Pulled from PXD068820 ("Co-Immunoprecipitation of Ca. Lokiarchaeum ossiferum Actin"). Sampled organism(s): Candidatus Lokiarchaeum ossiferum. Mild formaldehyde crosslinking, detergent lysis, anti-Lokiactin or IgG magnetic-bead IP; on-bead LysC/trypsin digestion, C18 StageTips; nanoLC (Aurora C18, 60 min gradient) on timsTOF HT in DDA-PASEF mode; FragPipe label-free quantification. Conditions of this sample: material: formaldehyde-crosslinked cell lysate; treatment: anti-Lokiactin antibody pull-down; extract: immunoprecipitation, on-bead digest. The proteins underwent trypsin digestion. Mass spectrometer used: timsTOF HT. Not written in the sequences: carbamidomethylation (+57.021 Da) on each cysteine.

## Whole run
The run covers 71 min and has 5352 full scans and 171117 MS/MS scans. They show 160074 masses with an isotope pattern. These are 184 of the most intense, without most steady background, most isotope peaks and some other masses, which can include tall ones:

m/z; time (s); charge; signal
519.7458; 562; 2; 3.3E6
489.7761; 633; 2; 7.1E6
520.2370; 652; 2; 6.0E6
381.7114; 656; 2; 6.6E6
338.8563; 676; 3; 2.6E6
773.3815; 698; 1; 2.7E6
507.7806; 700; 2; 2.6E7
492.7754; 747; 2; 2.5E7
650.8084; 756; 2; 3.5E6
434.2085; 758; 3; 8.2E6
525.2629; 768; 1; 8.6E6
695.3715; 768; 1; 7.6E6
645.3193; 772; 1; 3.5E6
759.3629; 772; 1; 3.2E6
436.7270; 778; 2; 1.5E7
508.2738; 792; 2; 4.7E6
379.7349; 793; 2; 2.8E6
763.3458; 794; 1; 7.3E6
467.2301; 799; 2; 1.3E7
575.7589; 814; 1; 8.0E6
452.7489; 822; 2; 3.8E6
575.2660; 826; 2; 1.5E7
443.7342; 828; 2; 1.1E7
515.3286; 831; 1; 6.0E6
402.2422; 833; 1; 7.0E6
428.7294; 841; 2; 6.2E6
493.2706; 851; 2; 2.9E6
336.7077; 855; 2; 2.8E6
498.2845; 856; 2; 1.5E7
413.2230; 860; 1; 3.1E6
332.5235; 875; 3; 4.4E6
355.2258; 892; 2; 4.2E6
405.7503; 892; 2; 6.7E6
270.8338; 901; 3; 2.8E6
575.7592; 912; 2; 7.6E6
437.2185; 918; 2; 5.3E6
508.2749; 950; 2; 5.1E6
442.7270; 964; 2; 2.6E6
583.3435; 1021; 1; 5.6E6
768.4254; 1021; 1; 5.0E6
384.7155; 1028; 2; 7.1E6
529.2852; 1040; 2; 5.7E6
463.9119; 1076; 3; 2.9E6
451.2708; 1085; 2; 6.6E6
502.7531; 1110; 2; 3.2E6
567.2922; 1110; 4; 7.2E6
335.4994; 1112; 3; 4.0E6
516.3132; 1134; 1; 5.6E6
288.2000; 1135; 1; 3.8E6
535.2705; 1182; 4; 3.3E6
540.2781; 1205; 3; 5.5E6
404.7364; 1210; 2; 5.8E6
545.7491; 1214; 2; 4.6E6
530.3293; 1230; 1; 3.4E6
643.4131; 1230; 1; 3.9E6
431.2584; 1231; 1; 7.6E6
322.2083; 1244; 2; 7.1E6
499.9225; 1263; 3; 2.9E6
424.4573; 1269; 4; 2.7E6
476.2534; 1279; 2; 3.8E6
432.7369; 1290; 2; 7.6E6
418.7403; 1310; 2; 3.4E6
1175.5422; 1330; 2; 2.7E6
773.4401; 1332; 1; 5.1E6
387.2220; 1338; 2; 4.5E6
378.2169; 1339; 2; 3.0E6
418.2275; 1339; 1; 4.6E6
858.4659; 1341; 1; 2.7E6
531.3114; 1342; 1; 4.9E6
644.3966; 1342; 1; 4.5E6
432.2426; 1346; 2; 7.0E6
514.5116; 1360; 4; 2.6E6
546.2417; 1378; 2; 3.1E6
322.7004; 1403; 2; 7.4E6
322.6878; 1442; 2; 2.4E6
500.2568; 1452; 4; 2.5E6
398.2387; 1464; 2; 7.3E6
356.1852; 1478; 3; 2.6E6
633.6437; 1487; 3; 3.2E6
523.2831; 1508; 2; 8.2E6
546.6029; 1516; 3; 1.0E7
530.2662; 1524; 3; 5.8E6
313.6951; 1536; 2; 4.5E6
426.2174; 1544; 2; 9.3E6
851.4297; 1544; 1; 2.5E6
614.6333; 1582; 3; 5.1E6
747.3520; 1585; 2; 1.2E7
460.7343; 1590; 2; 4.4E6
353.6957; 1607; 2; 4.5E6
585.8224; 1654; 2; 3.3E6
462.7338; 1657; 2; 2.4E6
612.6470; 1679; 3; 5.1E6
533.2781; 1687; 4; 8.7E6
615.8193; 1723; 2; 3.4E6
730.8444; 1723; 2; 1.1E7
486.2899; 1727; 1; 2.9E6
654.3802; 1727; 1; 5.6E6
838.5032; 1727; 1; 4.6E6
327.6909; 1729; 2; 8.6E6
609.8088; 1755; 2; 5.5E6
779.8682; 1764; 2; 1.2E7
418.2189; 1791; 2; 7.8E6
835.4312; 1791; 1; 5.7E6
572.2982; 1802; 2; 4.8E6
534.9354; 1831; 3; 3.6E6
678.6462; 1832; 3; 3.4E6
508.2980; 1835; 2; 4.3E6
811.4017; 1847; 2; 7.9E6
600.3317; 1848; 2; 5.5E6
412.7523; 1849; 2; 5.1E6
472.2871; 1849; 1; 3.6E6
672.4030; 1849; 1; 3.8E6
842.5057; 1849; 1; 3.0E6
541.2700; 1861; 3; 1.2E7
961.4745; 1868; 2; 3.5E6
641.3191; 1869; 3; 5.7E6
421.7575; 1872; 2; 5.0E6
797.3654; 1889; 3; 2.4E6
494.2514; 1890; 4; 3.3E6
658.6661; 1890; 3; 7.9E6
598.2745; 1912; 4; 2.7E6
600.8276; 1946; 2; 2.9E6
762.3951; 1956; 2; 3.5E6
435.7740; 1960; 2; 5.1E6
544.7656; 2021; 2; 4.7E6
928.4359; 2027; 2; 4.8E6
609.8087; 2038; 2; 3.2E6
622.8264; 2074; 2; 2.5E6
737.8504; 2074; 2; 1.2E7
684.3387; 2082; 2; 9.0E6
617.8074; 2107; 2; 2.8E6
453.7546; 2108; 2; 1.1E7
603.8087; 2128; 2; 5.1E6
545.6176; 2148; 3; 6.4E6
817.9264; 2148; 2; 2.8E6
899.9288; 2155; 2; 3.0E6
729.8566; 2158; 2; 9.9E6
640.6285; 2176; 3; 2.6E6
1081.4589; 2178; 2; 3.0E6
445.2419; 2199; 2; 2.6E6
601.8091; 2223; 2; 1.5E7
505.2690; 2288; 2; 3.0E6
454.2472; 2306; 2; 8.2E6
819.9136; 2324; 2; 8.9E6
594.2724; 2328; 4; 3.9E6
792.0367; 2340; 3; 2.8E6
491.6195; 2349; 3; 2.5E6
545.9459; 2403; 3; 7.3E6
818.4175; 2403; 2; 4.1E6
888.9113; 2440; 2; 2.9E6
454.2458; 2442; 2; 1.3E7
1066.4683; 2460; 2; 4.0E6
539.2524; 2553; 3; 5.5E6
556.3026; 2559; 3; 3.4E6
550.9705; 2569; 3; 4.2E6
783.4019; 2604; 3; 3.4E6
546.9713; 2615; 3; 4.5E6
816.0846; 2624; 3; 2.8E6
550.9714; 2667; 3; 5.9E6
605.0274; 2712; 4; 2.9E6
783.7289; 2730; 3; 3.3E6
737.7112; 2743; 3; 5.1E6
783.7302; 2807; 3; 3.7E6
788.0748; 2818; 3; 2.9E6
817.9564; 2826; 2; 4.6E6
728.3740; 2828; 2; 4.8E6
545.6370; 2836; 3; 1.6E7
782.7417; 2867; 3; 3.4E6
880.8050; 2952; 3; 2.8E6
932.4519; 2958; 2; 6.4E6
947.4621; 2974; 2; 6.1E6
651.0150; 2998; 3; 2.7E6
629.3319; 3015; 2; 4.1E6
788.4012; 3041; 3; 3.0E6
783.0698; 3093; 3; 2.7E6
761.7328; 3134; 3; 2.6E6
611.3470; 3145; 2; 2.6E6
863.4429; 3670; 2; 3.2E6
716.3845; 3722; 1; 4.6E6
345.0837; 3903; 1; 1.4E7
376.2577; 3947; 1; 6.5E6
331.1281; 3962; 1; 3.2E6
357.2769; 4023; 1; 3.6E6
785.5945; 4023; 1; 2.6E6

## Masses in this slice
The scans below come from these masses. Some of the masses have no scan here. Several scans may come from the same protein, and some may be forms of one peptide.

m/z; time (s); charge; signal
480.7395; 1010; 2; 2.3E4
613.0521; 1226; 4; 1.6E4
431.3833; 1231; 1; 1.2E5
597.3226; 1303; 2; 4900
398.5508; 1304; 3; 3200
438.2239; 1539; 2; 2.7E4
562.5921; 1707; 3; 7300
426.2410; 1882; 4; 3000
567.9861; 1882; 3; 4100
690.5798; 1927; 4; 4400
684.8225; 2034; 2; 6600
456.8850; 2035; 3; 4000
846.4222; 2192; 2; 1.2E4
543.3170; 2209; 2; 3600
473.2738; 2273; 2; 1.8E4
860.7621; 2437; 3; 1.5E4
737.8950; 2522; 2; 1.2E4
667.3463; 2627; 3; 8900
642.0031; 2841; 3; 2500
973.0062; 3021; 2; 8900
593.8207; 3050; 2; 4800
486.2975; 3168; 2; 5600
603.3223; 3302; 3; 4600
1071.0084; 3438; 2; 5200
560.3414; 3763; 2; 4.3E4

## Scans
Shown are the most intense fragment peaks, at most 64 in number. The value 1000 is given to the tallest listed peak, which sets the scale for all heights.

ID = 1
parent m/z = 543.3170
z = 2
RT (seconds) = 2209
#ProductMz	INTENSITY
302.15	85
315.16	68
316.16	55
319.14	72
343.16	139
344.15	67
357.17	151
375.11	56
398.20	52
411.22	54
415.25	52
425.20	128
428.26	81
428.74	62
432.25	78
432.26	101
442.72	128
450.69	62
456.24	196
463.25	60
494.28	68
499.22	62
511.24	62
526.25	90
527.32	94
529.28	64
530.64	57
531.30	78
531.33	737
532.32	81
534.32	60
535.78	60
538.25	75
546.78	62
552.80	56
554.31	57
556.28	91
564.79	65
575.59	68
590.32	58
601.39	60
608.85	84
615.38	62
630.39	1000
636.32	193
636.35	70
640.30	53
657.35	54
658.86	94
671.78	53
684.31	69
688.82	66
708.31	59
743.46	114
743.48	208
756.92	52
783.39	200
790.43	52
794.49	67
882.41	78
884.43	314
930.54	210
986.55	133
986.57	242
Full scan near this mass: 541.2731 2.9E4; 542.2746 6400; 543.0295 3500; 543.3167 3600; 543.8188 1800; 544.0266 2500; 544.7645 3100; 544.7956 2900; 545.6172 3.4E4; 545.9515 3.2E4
Peak assignments:
432.26	y4
531.33	y5 +V
630.39	y6 +V
743.48	y7 +I
986.57	y10 +GGE
343.16	b4
456.24	b5 +I
428.26	y8-17^2
534.32	prec-18^2
357.17	internal GGEI
Proposed sequence: VGGEIVVGSIR
Confidence: 0.99

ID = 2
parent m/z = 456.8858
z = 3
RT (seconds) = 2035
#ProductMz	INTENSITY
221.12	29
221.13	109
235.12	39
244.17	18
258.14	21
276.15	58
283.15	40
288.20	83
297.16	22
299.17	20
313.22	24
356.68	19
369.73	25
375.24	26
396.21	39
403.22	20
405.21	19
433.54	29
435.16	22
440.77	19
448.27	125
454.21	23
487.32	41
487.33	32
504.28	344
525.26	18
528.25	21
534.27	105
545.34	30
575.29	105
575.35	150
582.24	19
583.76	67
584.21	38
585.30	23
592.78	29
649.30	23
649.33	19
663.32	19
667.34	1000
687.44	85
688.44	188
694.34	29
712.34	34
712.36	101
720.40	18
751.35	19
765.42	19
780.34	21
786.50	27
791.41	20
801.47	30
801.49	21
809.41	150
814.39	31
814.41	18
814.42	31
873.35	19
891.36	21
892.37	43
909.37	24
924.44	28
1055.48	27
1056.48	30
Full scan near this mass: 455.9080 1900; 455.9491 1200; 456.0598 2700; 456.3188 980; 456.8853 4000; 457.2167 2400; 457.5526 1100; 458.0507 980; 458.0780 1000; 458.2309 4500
Peak assignments:
504.28	y4
575.29	y5 +A
712.36	y6 +H
356.68	y6^2
809.41	y7 +P
405.21	y7^2
924.44	y8 +D
1055.48	y9 +M
528.25	y9^2
592.78	y10^2 +E
649.30	y11^2 +L
258.14	y2-18
694.34	y6-18
791.41	y7-18
396.21	y7-18^2
454.21	y8-17^2
583.76	y10-18^2
534.27	internal PHALD
1056.48	y9 isotope
Proposed sequence: ALEMDPHALDEK
Confidence: 0.99

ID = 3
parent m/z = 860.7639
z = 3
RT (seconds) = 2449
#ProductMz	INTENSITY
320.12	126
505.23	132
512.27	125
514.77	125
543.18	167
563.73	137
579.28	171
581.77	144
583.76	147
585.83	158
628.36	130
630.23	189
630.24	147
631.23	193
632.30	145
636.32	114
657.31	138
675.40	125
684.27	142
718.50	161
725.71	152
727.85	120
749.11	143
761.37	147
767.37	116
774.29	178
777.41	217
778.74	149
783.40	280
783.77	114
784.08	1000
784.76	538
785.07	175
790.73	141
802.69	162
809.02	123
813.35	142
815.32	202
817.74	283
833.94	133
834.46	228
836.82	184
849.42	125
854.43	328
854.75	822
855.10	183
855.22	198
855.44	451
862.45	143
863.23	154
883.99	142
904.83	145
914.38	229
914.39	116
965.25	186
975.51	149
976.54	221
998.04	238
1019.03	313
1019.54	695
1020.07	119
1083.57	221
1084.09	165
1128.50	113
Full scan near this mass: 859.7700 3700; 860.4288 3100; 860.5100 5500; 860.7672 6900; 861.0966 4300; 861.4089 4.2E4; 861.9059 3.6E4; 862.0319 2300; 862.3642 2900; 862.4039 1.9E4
Peak assignments: nothing assigned
Proposed sequence: not identified

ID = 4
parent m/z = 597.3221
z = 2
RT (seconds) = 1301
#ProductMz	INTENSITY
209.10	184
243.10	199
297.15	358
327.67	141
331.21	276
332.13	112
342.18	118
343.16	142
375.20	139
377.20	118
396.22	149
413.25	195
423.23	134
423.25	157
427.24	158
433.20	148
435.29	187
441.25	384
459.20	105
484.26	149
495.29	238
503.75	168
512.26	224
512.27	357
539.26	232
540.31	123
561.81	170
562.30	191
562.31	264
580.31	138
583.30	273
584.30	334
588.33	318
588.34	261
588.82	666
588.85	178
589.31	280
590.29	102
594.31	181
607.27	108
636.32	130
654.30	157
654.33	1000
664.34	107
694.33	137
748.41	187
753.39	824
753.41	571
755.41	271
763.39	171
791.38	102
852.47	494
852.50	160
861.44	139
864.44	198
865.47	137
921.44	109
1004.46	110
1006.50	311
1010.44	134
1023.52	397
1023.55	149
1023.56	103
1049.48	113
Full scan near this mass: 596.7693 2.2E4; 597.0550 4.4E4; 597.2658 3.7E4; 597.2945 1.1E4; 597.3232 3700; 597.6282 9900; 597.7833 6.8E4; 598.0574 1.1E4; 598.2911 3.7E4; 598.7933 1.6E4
Peak assignments:
331.21	y3 +GVR
583.30	y5 +HD
654.33	y6 +A
327.67	y6^2
753.39	y7 +V
377.20	y7^2
852.47	y8 +V
1023.52	y10 +GN
512.27	y10^2
561.81	y11^2 +V
342.18	b4
441.25	b5 +V
540.31	b6 +V
748.41	b8 +AH
636.32	y6-18
1006.50	y10-17
503.75	y10-17^2
594.31	b7-17
588.33	prec-18^2
588.82	prec-17^2
209.10	internal AH
Proposed sequence: AVGNVVAHDGVR
Confidence: 0.99

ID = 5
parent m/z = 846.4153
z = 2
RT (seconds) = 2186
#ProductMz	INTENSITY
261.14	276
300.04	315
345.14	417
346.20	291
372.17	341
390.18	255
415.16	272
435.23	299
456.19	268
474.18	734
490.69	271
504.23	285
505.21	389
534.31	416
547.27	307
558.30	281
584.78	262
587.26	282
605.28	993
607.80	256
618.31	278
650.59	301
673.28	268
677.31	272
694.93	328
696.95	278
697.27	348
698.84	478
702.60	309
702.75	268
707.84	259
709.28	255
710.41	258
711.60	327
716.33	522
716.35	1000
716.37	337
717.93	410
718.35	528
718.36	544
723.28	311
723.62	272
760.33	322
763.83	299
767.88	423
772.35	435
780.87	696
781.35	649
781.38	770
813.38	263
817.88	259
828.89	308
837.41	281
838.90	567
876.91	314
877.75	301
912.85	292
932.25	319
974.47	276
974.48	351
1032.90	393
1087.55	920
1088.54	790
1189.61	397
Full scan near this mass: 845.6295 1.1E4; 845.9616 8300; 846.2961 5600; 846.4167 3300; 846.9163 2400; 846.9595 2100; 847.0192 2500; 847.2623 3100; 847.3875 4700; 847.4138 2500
Peak assignments:
261.14	y2 +EL
390.18	y3 +E
504.23	y4 +N
605.28	y5 +T
718.36	y6 +I
974.48	y8 +QQ
1088.54	y9 +N
718.35	b7
974.47	b9 +QQ
1087.55	b10 +I
716.35	b13^2 +TNE
780.87	b14^2 +E
372.17	y3-18
587.26	y5-18
707.84	b13-17^2
772.35	b14-17^2
837.41	prec-18^2
345.14	internal TNE
474.18	internal TNEE
781.38	b14^2 isotope
Proposed sequence: KAEFAGNQQITNEEL
Confidence: 0.99

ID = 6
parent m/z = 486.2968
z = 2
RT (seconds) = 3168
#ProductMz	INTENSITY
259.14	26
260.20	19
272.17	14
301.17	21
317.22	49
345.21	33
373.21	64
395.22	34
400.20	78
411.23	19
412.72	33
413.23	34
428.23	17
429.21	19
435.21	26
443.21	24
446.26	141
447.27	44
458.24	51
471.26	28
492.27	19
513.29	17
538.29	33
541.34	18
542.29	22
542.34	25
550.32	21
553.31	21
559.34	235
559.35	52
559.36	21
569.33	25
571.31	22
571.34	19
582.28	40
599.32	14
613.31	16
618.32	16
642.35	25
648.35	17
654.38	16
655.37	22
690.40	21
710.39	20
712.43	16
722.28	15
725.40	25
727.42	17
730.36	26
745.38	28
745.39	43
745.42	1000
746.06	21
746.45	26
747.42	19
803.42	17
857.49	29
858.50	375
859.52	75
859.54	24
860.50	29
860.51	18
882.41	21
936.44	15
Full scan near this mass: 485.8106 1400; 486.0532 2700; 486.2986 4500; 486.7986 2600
Peak assignments:
260.20	y2 +LK
317.22	y3 +G
446.26	y4 +E
559.34	y5 +L
745.42	y6 +W
858.50	y7 +I
655.37	b5
541.34	y5-18
727.42	y6-18
429.21	internal WLE
Proposed sequence: IIWLEGLK
Confidence: 0.99

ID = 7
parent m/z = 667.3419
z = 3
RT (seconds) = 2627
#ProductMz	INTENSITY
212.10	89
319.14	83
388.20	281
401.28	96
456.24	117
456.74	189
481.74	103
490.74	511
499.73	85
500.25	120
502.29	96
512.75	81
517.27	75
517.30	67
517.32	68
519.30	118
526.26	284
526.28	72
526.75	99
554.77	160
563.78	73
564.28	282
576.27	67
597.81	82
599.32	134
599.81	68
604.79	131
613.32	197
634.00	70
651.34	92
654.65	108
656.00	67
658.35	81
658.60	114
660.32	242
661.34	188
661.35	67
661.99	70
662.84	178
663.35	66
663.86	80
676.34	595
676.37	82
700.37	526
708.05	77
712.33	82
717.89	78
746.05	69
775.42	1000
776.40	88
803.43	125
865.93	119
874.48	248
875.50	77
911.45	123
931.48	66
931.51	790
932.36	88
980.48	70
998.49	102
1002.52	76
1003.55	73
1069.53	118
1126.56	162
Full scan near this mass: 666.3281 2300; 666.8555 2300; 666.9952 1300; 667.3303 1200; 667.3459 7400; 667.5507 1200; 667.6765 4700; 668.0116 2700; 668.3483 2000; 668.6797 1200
Peak assignments:
401.28	y3 +IIR
676.34	y5 +CD
775.42	y6 +V
388.20	y6^2
874.48	y7 +V
931.51	y8 +G
865.93	y16^2
700.37	b6
911.45	b8 +PN
456.24	b8^2
998.49	b9 +S
1069.53	b10 +A
1126.56	b11 +G
563.78	b11^2
613.32	b12^2 +V
662.84	b13^2 +V
980.48	b9-18
490.74	b9-18^2
526.26	b10-18^2
526.75	b10-17^2
554.77	b11-18^2
604.79	b12-17^2
661.34	prec-18^3
500.25	internal RVED
Proposed sequence: LRVEDSPNSAGVVCDIIR
Confidence: 0.99

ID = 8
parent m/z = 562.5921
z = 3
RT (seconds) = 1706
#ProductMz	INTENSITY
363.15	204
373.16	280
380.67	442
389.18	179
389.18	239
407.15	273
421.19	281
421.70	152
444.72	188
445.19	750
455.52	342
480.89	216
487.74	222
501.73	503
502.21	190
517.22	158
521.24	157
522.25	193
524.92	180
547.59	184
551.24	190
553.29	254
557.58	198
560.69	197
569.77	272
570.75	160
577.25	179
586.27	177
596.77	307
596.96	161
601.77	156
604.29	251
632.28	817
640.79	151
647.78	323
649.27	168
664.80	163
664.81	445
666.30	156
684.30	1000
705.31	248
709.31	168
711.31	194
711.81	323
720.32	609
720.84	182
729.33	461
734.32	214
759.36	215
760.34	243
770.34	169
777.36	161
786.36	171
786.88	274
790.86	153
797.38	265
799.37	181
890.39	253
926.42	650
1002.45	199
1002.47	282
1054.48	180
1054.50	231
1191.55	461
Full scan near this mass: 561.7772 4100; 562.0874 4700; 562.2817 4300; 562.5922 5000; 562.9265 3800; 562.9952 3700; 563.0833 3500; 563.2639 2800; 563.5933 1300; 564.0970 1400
Peak assignments:
521.24	y4
684.30	y5 +Y
797.38	y6 +L
926.42	y7 +E
1054.48	y8 +Q
1191.55	y9 +H
664.81	y10^2 +H
729.33	y11^2 +E
632.28	b5
760.34	b6 +Q
380.67	b6^2
445.19	b7^2 +E
1002.47	b8 +L
501.73	b8^2
640.79	b10^2 +YD
770.34	b12^2 +QM
389.18	y3-17
666.30	y5-18
720.32	y11-18^2
777.36	y12-17^2
604.29	a5
407.15	internal YDQ
Proposed sequence: DLEHHQELYDQMK
Confidence: 0.99

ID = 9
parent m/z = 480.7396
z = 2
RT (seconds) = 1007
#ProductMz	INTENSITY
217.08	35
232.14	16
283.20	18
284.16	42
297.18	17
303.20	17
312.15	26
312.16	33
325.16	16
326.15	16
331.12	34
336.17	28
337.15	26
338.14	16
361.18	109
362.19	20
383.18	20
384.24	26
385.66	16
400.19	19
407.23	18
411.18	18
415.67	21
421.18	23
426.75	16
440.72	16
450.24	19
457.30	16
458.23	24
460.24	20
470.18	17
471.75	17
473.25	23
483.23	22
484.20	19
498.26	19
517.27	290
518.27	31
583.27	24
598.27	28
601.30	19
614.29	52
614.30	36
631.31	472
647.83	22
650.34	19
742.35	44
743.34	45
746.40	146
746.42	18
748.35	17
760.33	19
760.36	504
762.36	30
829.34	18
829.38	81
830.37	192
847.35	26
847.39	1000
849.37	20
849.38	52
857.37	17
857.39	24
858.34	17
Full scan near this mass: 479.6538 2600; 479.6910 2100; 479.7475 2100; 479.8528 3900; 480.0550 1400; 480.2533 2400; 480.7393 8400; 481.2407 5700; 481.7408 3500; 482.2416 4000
Peak assignments:
361.18	y3 +EGR
517.27	y5 +GV
631.31	y6 +N
760.36	y7 +E
847.39	y8 +S
614.29	y6-17
742.35	y7-18
743.34	y7-17
829.38	y8-18
830.37	y8-17
312.16	b3-18
484.20	b5-17
583.27	b6-17
217.08	internal SE
331.12	internal SEN
Proposed sequence: ISENGVEGR
Confidence: 0.99

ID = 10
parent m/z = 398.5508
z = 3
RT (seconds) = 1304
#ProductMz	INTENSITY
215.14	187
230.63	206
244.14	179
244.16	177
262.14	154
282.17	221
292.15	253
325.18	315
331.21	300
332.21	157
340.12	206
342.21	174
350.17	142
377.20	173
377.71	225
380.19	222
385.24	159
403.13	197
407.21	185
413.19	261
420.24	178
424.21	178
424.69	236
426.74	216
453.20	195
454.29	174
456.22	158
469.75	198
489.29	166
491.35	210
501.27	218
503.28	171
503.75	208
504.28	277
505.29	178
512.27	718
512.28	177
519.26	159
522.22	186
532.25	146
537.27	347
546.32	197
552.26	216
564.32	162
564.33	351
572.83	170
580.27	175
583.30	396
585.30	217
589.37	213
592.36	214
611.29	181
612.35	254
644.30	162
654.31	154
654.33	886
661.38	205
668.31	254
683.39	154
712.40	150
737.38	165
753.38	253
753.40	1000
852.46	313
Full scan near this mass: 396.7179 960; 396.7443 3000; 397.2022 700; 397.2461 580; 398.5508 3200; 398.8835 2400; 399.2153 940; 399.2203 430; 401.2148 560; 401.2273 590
The same neutral mass as scan 4, in a different charge state and at about the same time. The peaks in common include scan 4's y3, y5, y6, y7, y7^2, y8 and y10^2.
Peak assignments:
331.21	y3 +GVR
583.30	y5 +HD
292.15	y5^2
654.33	y6 +A
753.40	y7 +V
377.20	y7^2
852.46	y8 +V
426.74	y8^2
512.27	y10^2 +GN
503.75	y10-17^2
424.21	b5-17
501.27	b11-18^2
Proposed sequence: AVGNVVAHDGVR
Confidence: 0.99

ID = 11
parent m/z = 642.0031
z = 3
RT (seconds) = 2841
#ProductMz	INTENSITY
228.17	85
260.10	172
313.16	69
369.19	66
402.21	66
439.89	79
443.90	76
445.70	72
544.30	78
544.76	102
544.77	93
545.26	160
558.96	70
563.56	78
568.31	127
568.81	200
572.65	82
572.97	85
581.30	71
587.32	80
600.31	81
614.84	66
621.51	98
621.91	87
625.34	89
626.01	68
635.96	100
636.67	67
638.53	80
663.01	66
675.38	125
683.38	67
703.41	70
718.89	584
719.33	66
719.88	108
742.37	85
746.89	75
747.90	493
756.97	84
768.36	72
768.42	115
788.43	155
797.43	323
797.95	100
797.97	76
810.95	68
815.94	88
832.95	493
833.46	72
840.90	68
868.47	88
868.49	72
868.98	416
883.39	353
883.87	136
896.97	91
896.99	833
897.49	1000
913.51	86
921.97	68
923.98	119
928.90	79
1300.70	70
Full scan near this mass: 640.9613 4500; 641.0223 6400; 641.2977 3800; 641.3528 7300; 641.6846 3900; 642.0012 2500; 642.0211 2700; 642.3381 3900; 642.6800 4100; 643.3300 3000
Peak assignments:
703.41	y7
683.38	y12^2
747.90	y13^2 +E
797.43	y14^2 +V
832.95	y15^2 +A
868.47	y16^2 +A
896.99	y17^2 +G
260.10	b3 +MGA
788.43	y14-18^2
897.49	y17^2 isotope
Proposed sequence: MGAAVETYRIEPIAFGAK
Confidence: 0.90

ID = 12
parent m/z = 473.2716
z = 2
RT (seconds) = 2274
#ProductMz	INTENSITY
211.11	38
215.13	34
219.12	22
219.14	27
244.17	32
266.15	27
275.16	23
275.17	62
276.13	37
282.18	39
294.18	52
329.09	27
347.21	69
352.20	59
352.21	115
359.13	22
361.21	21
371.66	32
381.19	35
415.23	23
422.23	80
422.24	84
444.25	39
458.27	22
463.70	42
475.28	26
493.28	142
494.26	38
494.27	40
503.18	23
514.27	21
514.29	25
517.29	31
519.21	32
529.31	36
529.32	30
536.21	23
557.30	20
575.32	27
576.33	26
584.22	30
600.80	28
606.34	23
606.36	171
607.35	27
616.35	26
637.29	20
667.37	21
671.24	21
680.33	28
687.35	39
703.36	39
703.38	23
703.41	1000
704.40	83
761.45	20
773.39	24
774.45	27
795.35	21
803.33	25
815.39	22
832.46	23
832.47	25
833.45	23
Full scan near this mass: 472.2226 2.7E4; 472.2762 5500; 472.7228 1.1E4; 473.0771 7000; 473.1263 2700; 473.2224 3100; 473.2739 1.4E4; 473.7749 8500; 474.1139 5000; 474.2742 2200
Peak assignments:
275.17	y3 +GAK
422.24	y4 +F
493.28	y5 +A
606.36	y6 +I
703.41	y7 +P
352.21	y7^2
832.46	y8 +E
276.13	internal AFG
282.18	internal PIA
Proposed sequence: IEPIAFGAK
Confidence: 0.99

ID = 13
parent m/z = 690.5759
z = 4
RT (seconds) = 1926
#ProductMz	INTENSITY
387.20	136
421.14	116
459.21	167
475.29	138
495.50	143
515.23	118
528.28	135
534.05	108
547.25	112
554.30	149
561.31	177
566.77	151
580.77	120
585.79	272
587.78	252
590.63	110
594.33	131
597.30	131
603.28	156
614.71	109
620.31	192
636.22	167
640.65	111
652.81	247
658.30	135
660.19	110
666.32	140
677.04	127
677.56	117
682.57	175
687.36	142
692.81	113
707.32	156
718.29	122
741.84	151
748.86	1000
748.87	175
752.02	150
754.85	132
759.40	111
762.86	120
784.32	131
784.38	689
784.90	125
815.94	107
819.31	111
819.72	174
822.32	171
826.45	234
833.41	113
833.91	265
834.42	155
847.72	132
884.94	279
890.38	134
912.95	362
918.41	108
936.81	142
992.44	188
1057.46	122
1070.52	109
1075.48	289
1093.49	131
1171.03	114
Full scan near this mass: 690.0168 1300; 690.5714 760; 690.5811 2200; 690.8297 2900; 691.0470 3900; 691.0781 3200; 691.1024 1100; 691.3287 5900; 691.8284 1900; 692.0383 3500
Peak assignments:
554.30	y4
826.45	y7 +SGK
528.28	y9^2 +QT
585.79	y10^2 +D
748.86	y13^2 +NPD
784.38	y14^2 +A
833.91	y15^2 +V
912.95	y17^2 +GT
822.32	b8
992.44	b10 +LG
1093.49	b11 +T
1171.03	y22-17^2
1075.48	b11-18
421.14	internal SDMS
Proposed sequence: VSTNSDMSLGTVANPDDQTSGKHEIR
Confidence: 0.90

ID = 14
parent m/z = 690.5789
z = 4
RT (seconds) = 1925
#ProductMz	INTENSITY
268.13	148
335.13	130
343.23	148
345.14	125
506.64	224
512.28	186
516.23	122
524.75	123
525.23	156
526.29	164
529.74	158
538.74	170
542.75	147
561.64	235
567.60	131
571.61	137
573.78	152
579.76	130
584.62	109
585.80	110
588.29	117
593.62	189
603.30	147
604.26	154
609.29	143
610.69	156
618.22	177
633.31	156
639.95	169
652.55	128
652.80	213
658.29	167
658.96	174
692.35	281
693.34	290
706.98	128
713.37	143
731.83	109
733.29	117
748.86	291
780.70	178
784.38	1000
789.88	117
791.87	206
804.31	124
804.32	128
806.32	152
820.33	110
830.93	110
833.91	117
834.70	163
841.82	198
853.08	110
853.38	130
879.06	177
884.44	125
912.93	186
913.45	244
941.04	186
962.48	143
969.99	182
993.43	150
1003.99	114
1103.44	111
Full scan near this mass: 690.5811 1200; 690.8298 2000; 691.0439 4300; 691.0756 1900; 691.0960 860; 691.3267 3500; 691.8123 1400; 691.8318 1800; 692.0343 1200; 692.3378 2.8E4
Same precursor as scan 13 and at about the same time. The peaks in common include scan 13's y10^2, y13^2, y14^2 and y15^2.
Peak assignments:
585.80	y10^2
748.86	y13^2 +NPD
784.38	y14^2 +A
833.91	y15^2 +V
884.44	y16^2 +T
604.26	b6
1003.99	y19-18^2
804.32	b8-18
Proposed sequence: VSTNSDMSLGTVANPDDQTSGKHEIR
Confidence: 0.90

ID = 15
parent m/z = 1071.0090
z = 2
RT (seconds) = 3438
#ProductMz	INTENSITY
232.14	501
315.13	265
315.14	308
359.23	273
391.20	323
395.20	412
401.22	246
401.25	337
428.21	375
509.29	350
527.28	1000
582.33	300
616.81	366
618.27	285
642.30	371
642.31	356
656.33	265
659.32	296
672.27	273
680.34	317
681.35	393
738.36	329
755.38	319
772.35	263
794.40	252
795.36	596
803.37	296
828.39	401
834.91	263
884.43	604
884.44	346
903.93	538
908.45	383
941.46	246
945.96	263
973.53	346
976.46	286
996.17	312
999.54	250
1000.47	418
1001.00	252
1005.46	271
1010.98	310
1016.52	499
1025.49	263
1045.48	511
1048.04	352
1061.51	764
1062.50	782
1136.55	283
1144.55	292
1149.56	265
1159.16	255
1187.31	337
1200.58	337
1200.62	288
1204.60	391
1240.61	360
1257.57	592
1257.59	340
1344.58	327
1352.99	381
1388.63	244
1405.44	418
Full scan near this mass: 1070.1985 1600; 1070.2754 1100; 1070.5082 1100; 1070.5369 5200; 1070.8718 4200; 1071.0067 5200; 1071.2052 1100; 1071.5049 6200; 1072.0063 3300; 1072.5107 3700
Peak assignments:
232.14	y2 +GR
395.20	y3 +Y
680.34	y6 +GDI
795.36	y7 +D
908.45	y8 +I
1257.57	y11 +DAY
315.13	b3 +AEN
428.21	b4 +L
527.28	b5 +V
642.31	b6 +D
755.38	b7 +I
884.43	b8 +E
738.36	b7-17
1062.50	prec-17^2
Proposed sequence: AENLVDIEDAYIDGDIYGR
Confidence: 0.99

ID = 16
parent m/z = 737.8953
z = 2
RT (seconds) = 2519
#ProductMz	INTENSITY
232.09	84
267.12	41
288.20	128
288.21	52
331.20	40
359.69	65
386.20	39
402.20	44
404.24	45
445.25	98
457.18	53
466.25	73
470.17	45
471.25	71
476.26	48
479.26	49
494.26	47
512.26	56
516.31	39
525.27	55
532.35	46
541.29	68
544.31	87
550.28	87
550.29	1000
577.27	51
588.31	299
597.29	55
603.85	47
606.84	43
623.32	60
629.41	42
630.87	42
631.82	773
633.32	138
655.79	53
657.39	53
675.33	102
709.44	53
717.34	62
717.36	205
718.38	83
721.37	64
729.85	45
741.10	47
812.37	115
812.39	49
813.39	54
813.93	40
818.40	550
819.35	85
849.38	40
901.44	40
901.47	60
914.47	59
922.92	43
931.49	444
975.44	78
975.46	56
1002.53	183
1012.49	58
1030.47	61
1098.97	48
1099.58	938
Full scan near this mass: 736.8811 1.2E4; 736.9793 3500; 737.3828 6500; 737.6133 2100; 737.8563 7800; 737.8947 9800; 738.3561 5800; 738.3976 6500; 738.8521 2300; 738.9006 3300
Peak assignments:
288.20	y2 +IR
588.31	y5 +GQD
717.36	y6 +E
818.40	y7 +T
931.49	y8 +I
466.25	y8^2
1002.53	y9 +A
1099.58	y10 +P
550.29	y10^2
631.82	y11^2 +Y
544.31	b5
657.39	b6 +I
386.20	y3-17
914.47	y8-17
541.29	y10-18^2
623.32	y11-17^2
445.25	internal LYPA
Proposed sequence: VLYPAITEGQDIR
Confidence: 0.99

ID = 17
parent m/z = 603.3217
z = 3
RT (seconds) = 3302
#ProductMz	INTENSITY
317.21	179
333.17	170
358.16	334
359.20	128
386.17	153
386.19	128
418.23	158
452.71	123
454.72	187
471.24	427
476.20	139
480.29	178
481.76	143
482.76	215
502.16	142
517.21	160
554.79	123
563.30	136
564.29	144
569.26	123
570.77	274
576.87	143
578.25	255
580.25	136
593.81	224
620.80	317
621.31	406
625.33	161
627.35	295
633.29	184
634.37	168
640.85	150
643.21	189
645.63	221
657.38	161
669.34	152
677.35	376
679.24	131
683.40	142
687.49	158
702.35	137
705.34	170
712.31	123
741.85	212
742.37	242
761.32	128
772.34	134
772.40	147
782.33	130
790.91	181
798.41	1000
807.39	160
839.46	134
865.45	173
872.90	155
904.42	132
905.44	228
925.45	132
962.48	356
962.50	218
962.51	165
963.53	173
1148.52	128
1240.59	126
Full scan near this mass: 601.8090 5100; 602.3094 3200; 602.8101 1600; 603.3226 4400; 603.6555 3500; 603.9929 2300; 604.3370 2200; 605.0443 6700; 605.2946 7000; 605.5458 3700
Peak assignments:
480.29	y4
627.35	y5 +F
865.45	y7 +TH
962.51	y8 +P
481.76	y8^2
563.30	y9^2 +Y
1240.59	y10 +D
620.80	y10^2
677.35	y11^2 +I
741.85	y12^2 +E
798.41	y13^2 +L
683.40	b6
471.24	internal LEID
621.31	y10^2 isotope
Proposed sequence: VILEIDYPTHFYIGK
Confidence: 0.99

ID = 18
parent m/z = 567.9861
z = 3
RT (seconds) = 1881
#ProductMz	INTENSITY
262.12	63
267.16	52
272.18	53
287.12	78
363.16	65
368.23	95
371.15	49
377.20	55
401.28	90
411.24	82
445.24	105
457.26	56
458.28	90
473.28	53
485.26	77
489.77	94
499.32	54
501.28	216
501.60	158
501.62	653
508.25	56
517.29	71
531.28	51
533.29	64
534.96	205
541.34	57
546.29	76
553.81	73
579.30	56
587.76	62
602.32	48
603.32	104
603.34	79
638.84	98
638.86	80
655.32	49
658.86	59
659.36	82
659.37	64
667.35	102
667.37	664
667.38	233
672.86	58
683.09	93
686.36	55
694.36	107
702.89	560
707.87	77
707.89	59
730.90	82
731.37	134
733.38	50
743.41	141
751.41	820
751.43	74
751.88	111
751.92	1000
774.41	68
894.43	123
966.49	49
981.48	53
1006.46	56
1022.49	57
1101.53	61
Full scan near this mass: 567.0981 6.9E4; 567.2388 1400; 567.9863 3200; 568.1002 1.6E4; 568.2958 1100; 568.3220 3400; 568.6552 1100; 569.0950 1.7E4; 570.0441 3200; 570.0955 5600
Peak assignments:
401.28	y3 +LIR
553.81	y9^2
603.34	y10^2 +V
638.86	y11^2 +A
667.37	y12^2 +G
702.89	y13^2 +A
751.41	y14^2 +P
501.28	y14^3
534.96	y15^3 +T
707.87	b14^2
658.86	y12-17^2
694.36	y13-17^2
751.92	y14^2 isotope
Proposed sequence: VTPAGAVEARPHDLIR
Confidence: 0.99

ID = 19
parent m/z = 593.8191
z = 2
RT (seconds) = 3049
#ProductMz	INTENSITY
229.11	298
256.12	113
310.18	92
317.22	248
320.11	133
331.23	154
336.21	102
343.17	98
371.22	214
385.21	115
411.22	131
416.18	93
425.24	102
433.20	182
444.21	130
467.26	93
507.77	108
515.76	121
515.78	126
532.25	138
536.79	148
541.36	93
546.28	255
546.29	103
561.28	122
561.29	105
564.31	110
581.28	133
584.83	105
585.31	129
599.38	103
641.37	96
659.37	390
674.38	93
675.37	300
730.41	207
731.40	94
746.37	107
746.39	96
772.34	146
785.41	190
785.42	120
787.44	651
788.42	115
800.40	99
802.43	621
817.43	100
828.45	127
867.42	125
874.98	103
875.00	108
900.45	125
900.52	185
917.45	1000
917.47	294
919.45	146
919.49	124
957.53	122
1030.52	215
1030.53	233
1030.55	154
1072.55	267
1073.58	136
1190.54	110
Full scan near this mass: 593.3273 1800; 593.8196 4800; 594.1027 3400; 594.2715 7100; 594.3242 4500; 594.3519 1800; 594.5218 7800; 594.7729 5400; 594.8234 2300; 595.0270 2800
Peak assignments:
317.22	y3 +GLK
561.29	y5 +ED
674.38	y6 +L
802.43	y7 +Q
917.45	y8 +D
1030.53	y9 +L
515.78	y9^2
385.21	b4
785.41	y7-17
585.31	prec-17^2
Proposed sequence: GVLDQLEDGLK
Confidence: 0.99

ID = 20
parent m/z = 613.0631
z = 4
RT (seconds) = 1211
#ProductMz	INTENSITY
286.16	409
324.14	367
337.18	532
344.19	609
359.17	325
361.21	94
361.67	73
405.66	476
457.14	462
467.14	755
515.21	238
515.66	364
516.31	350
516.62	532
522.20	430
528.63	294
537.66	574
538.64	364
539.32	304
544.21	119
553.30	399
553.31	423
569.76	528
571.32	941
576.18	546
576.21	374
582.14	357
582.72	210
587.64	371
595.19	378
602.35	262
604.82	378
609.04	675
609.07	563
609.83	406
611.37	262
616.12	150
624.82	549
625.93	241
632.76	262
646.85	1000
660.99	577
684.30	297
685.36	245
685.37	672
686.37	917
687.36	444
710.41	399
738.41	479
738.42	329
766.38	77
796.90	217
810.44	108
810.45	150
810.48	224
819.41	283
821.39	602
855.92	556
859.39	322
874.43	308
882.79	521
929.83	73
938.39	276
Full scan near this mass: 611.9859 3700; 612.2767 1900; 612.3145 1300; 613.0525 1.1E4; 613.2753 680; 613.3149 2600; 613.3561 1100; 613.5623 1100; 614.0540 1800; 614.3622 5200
Peak assignments: nothing assigned
Proposed sequence: unidentified

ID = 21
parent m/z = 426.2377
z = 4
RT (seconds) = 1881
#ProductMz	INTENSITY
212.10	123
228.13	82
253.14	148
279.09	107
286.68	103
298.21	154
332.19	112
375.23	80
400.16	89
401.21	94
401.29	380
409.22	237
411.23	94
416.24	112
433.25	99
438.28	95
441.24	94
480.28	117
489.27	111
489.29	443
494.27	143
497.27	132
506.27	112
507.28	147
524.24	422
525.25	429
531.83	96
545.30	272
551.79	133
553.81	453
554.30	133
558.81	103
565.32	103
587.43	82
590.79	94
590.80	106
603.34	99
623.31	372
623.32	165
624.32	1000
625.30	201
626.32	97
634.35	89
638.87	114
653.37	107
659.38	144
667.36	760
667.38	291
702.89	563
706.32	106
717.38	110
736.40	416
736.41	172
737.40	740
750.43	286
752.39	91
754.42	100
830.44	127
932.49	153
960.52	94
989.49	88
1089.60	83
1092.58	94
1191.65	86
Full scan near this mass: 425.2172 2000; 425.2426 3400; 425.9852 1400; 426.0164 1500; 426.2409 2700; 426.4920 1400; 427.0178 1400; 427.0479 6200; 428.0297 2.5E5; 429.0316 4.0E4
Same neutral mass as scan 18, in a different charge state and at about the same time. The peaks in common include that scan's y3, y9^2, y10^2, y12^2 and y13^2.
Peak assignments:
401.29	y3 +LIR
653.37	y5 +HD
750.43	y6 +P
489.29	y8^2 +AR
553.81	y9^2 +E
603.34	y10^2 +V
667.38	y12^2 +GA
702.89	y13^2 +A
497.27	b6
960.52	y8-17
480.28	y8-18^2
1089.60	y9-17
545.30	y9-17^2
Proposed sequence: VTPAGAVEARPHDLIR
Confidence: 0.99

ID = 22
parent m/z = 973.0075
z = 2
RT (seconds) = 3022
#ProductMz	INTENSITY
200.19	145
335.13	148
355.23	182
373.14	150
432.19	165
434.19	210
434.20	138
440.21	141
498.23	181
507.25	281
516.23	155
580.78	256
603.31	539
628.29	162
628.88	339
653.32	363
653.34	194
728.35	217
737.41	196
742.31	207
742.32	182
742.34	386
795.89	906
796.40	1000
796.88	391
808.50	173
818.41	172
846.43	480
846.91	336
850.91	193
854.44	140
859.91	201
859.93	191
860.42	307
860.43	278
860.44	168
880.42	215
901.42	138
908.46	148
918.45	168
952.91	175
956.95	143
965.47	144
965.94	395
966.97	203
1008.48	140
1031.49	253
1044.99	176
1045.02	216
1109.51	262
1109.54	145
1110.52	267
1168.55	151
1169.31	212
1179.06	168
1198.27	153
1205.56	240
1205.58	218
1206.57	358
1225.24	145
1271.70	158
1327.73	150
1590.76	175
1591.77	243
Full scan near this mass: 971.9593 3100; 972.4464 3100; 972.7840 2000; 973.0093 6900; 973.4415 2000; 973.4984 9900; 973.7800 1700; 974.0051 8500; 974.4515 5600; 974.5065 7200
Peak assignments:
1008.48	y9
1109.51	y10 +T
1590.76	y15
795.89	y15^2
859.93	y16^2 +Q
355.23	b3 +ILQ
737.41	b7
850.91	y16-18^2
796.40	y15^2 isotope
860.43	y16^2 isotope
1110.52	y10 isotope
1591.77	y15 isotope
Proposed sequence: ILQPDGIVTEGFGESNLR
Confidence: 0.90

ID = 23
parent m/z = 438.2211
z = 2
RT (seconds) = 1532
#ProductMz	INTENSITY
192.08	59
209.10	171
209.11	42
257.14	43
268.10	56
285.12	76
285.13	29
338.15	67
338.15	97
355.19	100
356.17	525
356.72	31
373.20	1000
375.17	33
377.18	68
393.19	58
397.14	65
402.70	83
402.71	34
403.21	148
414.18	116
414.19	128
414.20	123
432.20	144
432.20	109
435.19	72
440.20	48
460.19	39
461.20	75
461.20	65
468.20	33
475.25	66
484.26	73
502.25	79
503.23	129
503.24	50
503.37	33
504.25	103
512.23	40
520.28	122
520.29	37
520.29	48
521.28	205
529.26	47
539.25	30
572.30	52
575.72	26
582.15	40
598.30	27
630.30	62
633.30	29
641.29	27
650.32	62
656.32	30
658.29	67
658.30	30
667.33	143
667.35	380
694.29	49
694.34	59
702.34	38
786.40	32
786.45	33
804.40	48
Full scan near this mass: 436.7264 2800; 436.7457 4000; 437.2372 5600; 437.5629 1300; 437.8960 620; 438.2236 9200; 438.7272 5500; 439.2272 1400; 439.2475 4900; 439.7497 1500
Peak assignments:
520.28	y5
667.33	y6 +F
804.40	y7 +H
402.70	y7^2
209.11	b2 +AH
356.17	b3 +F
658.29	b6 +SSQ
503.24	y5-17
650.32	y6-17
786.40	y7-18
338.15	b3-18
512.23	b5-18
630.30	a6
Proposed sequence: AHFSSQAK
Confidence: 0.95

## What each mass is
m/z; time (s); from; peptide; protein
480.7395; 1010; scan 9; ISENGVEGR; Lsm C-terminal domain-containing protein (A0ABY6HQV7)
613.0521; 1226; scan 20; unlabelled; -
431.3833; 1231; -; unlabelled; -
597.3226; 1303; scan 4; AVGNVVAHDGVR; Polymer-forming cytoskeletal protein (A0ABY6HZB1)
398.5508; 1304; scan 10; AVGNVVAHDGVR; Polymer-forming cytoskeletal protein (A0ABY6HZB1)
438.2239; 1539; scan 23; AHFSSQAK; Polymer-forming cytoskeletal protein (A0ABY6HZB1)
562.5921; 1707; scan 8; DLEHHQELYDQMK; Glutamate--tRNA ligase (A0ABY6HQA7)
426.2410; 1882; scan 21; VTPAGAVEARPHDLIR; Inosine-5'-monophosphate dehydrogenase (A0ABY6HPA0)
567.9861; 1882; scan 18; VTPAGAVEARPHDLIR; Inosine-5'-monophosphate dehydrogenase (A0ABY6HPA0)
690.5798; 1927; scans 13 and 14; VSTNSDMSLGTVANPDDQTSGKHEIR; Myo-inositol-1-phosphate synthase GAPDH-like domain-containing protein (A0ABY6HSZ8)
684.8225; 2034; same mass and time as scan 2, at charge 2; ALEMDPHALDEK; Glutamate--tRNA ligase (A0ABY6HQA7)
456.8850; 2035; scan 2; ALEMDPHALDEK; Glutamate--tRNA ligase (A0ABY6HQA7)
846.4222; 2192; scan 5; KAEFAGNQQITNEEL; Polymer-forming cytoskeletal protein (A0ABY6HZB1)
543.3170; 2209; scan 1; VGGEIVVGSIR; Polymer-forming cytoskeletal protein (A0ABY6HZB1)
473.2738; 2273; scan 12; IEPIAFGAK; Elongation factor 1-beta (A0ABY6HUP3)
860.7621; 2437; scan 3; unlabelled; -
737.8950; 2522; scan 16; VLYPAITEGQDIR; Glutamate--tRNA ligase (A0ABY6HQA7)
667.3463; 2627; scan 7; LRVEDSPNSAGVVCDIIR; Myo-inositol-1-phosphate synthase GAPDH-like domain-containing protein (A0ABY6HSZ8)
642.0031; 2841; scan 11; MGAAVETYRIEPIAFGAK; Elongation factor 1-beta (A0ABY6HUP3)
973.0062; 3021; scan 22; ILQPDGIVTEGFGESNLR; Glutamate--tRNA ligase (A0ABY6HQA7)
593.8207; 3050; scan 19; GVLDQLEDGLK; Inosine-5'-monophosphate dehydrogenase (A0ABY6HPA0)
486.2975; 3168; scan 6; IIWLEGLK; Glutamate--tRNA ligase (A0ABY6HQA7)
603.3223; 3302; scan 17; VILEIDYPTHFYIGK; Lsm C-terminal domain-containing protein (A0ABY6HQV7)
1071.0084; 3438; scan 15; AENLVDIEDAYIDGDIYGR; Polymer-forming cytoskeletal protein (A0ABY6HZB1)
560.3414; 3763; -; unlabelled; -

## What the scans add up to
- Scans 1, 4, 5, 10, 15 and 23: 5 peptides of Polymer-forming cytoskeletal protein (NEF87_004211, A0ABY6HZB1). These scans cover residues 64-75, 163-181, 296-314 and 339-353 of its 353 residues.
- Scans 2, 6, 8, 16 and 22: 5 peptides of Glutamate--tRNA ligase (NEF87_001985, A0ABY6HQA7). These scans cover residues 7-14, 69-80, 230-242, 488-500 and 545-562 of its 594 residues.
- Scans 7, 13 and 14: 2 peptides of Myo-inositol-1-phosphate synthase GAPDH-like domain-containing protein (NEF87_002820, A0ABY6HSZ8). These scans cover residues 9-34 and 332-349 of its 398 residues.
- Scans 9 and 17: 2 peptides of Lsm C-terminal domain-containing protein (NEF87_002180, A0ABY6HQV7). These scans cover residues 23-37 and 116-124 of its 148 residues.
- Scans 11 and 12: 2 peptides of Elongation factor 1-beta (NEF87_002357, A0ABY6HUP3). These scans cover residues 41-58 of its 98 residues.
- Scans 18, 19 and 21: 2 peptides of Inosine-5'-monophosphate dehydrogenase (NEF87_001438, A0ABY6HPA0). These scans cover residues 462-472 and 494-509 of its 509 residues.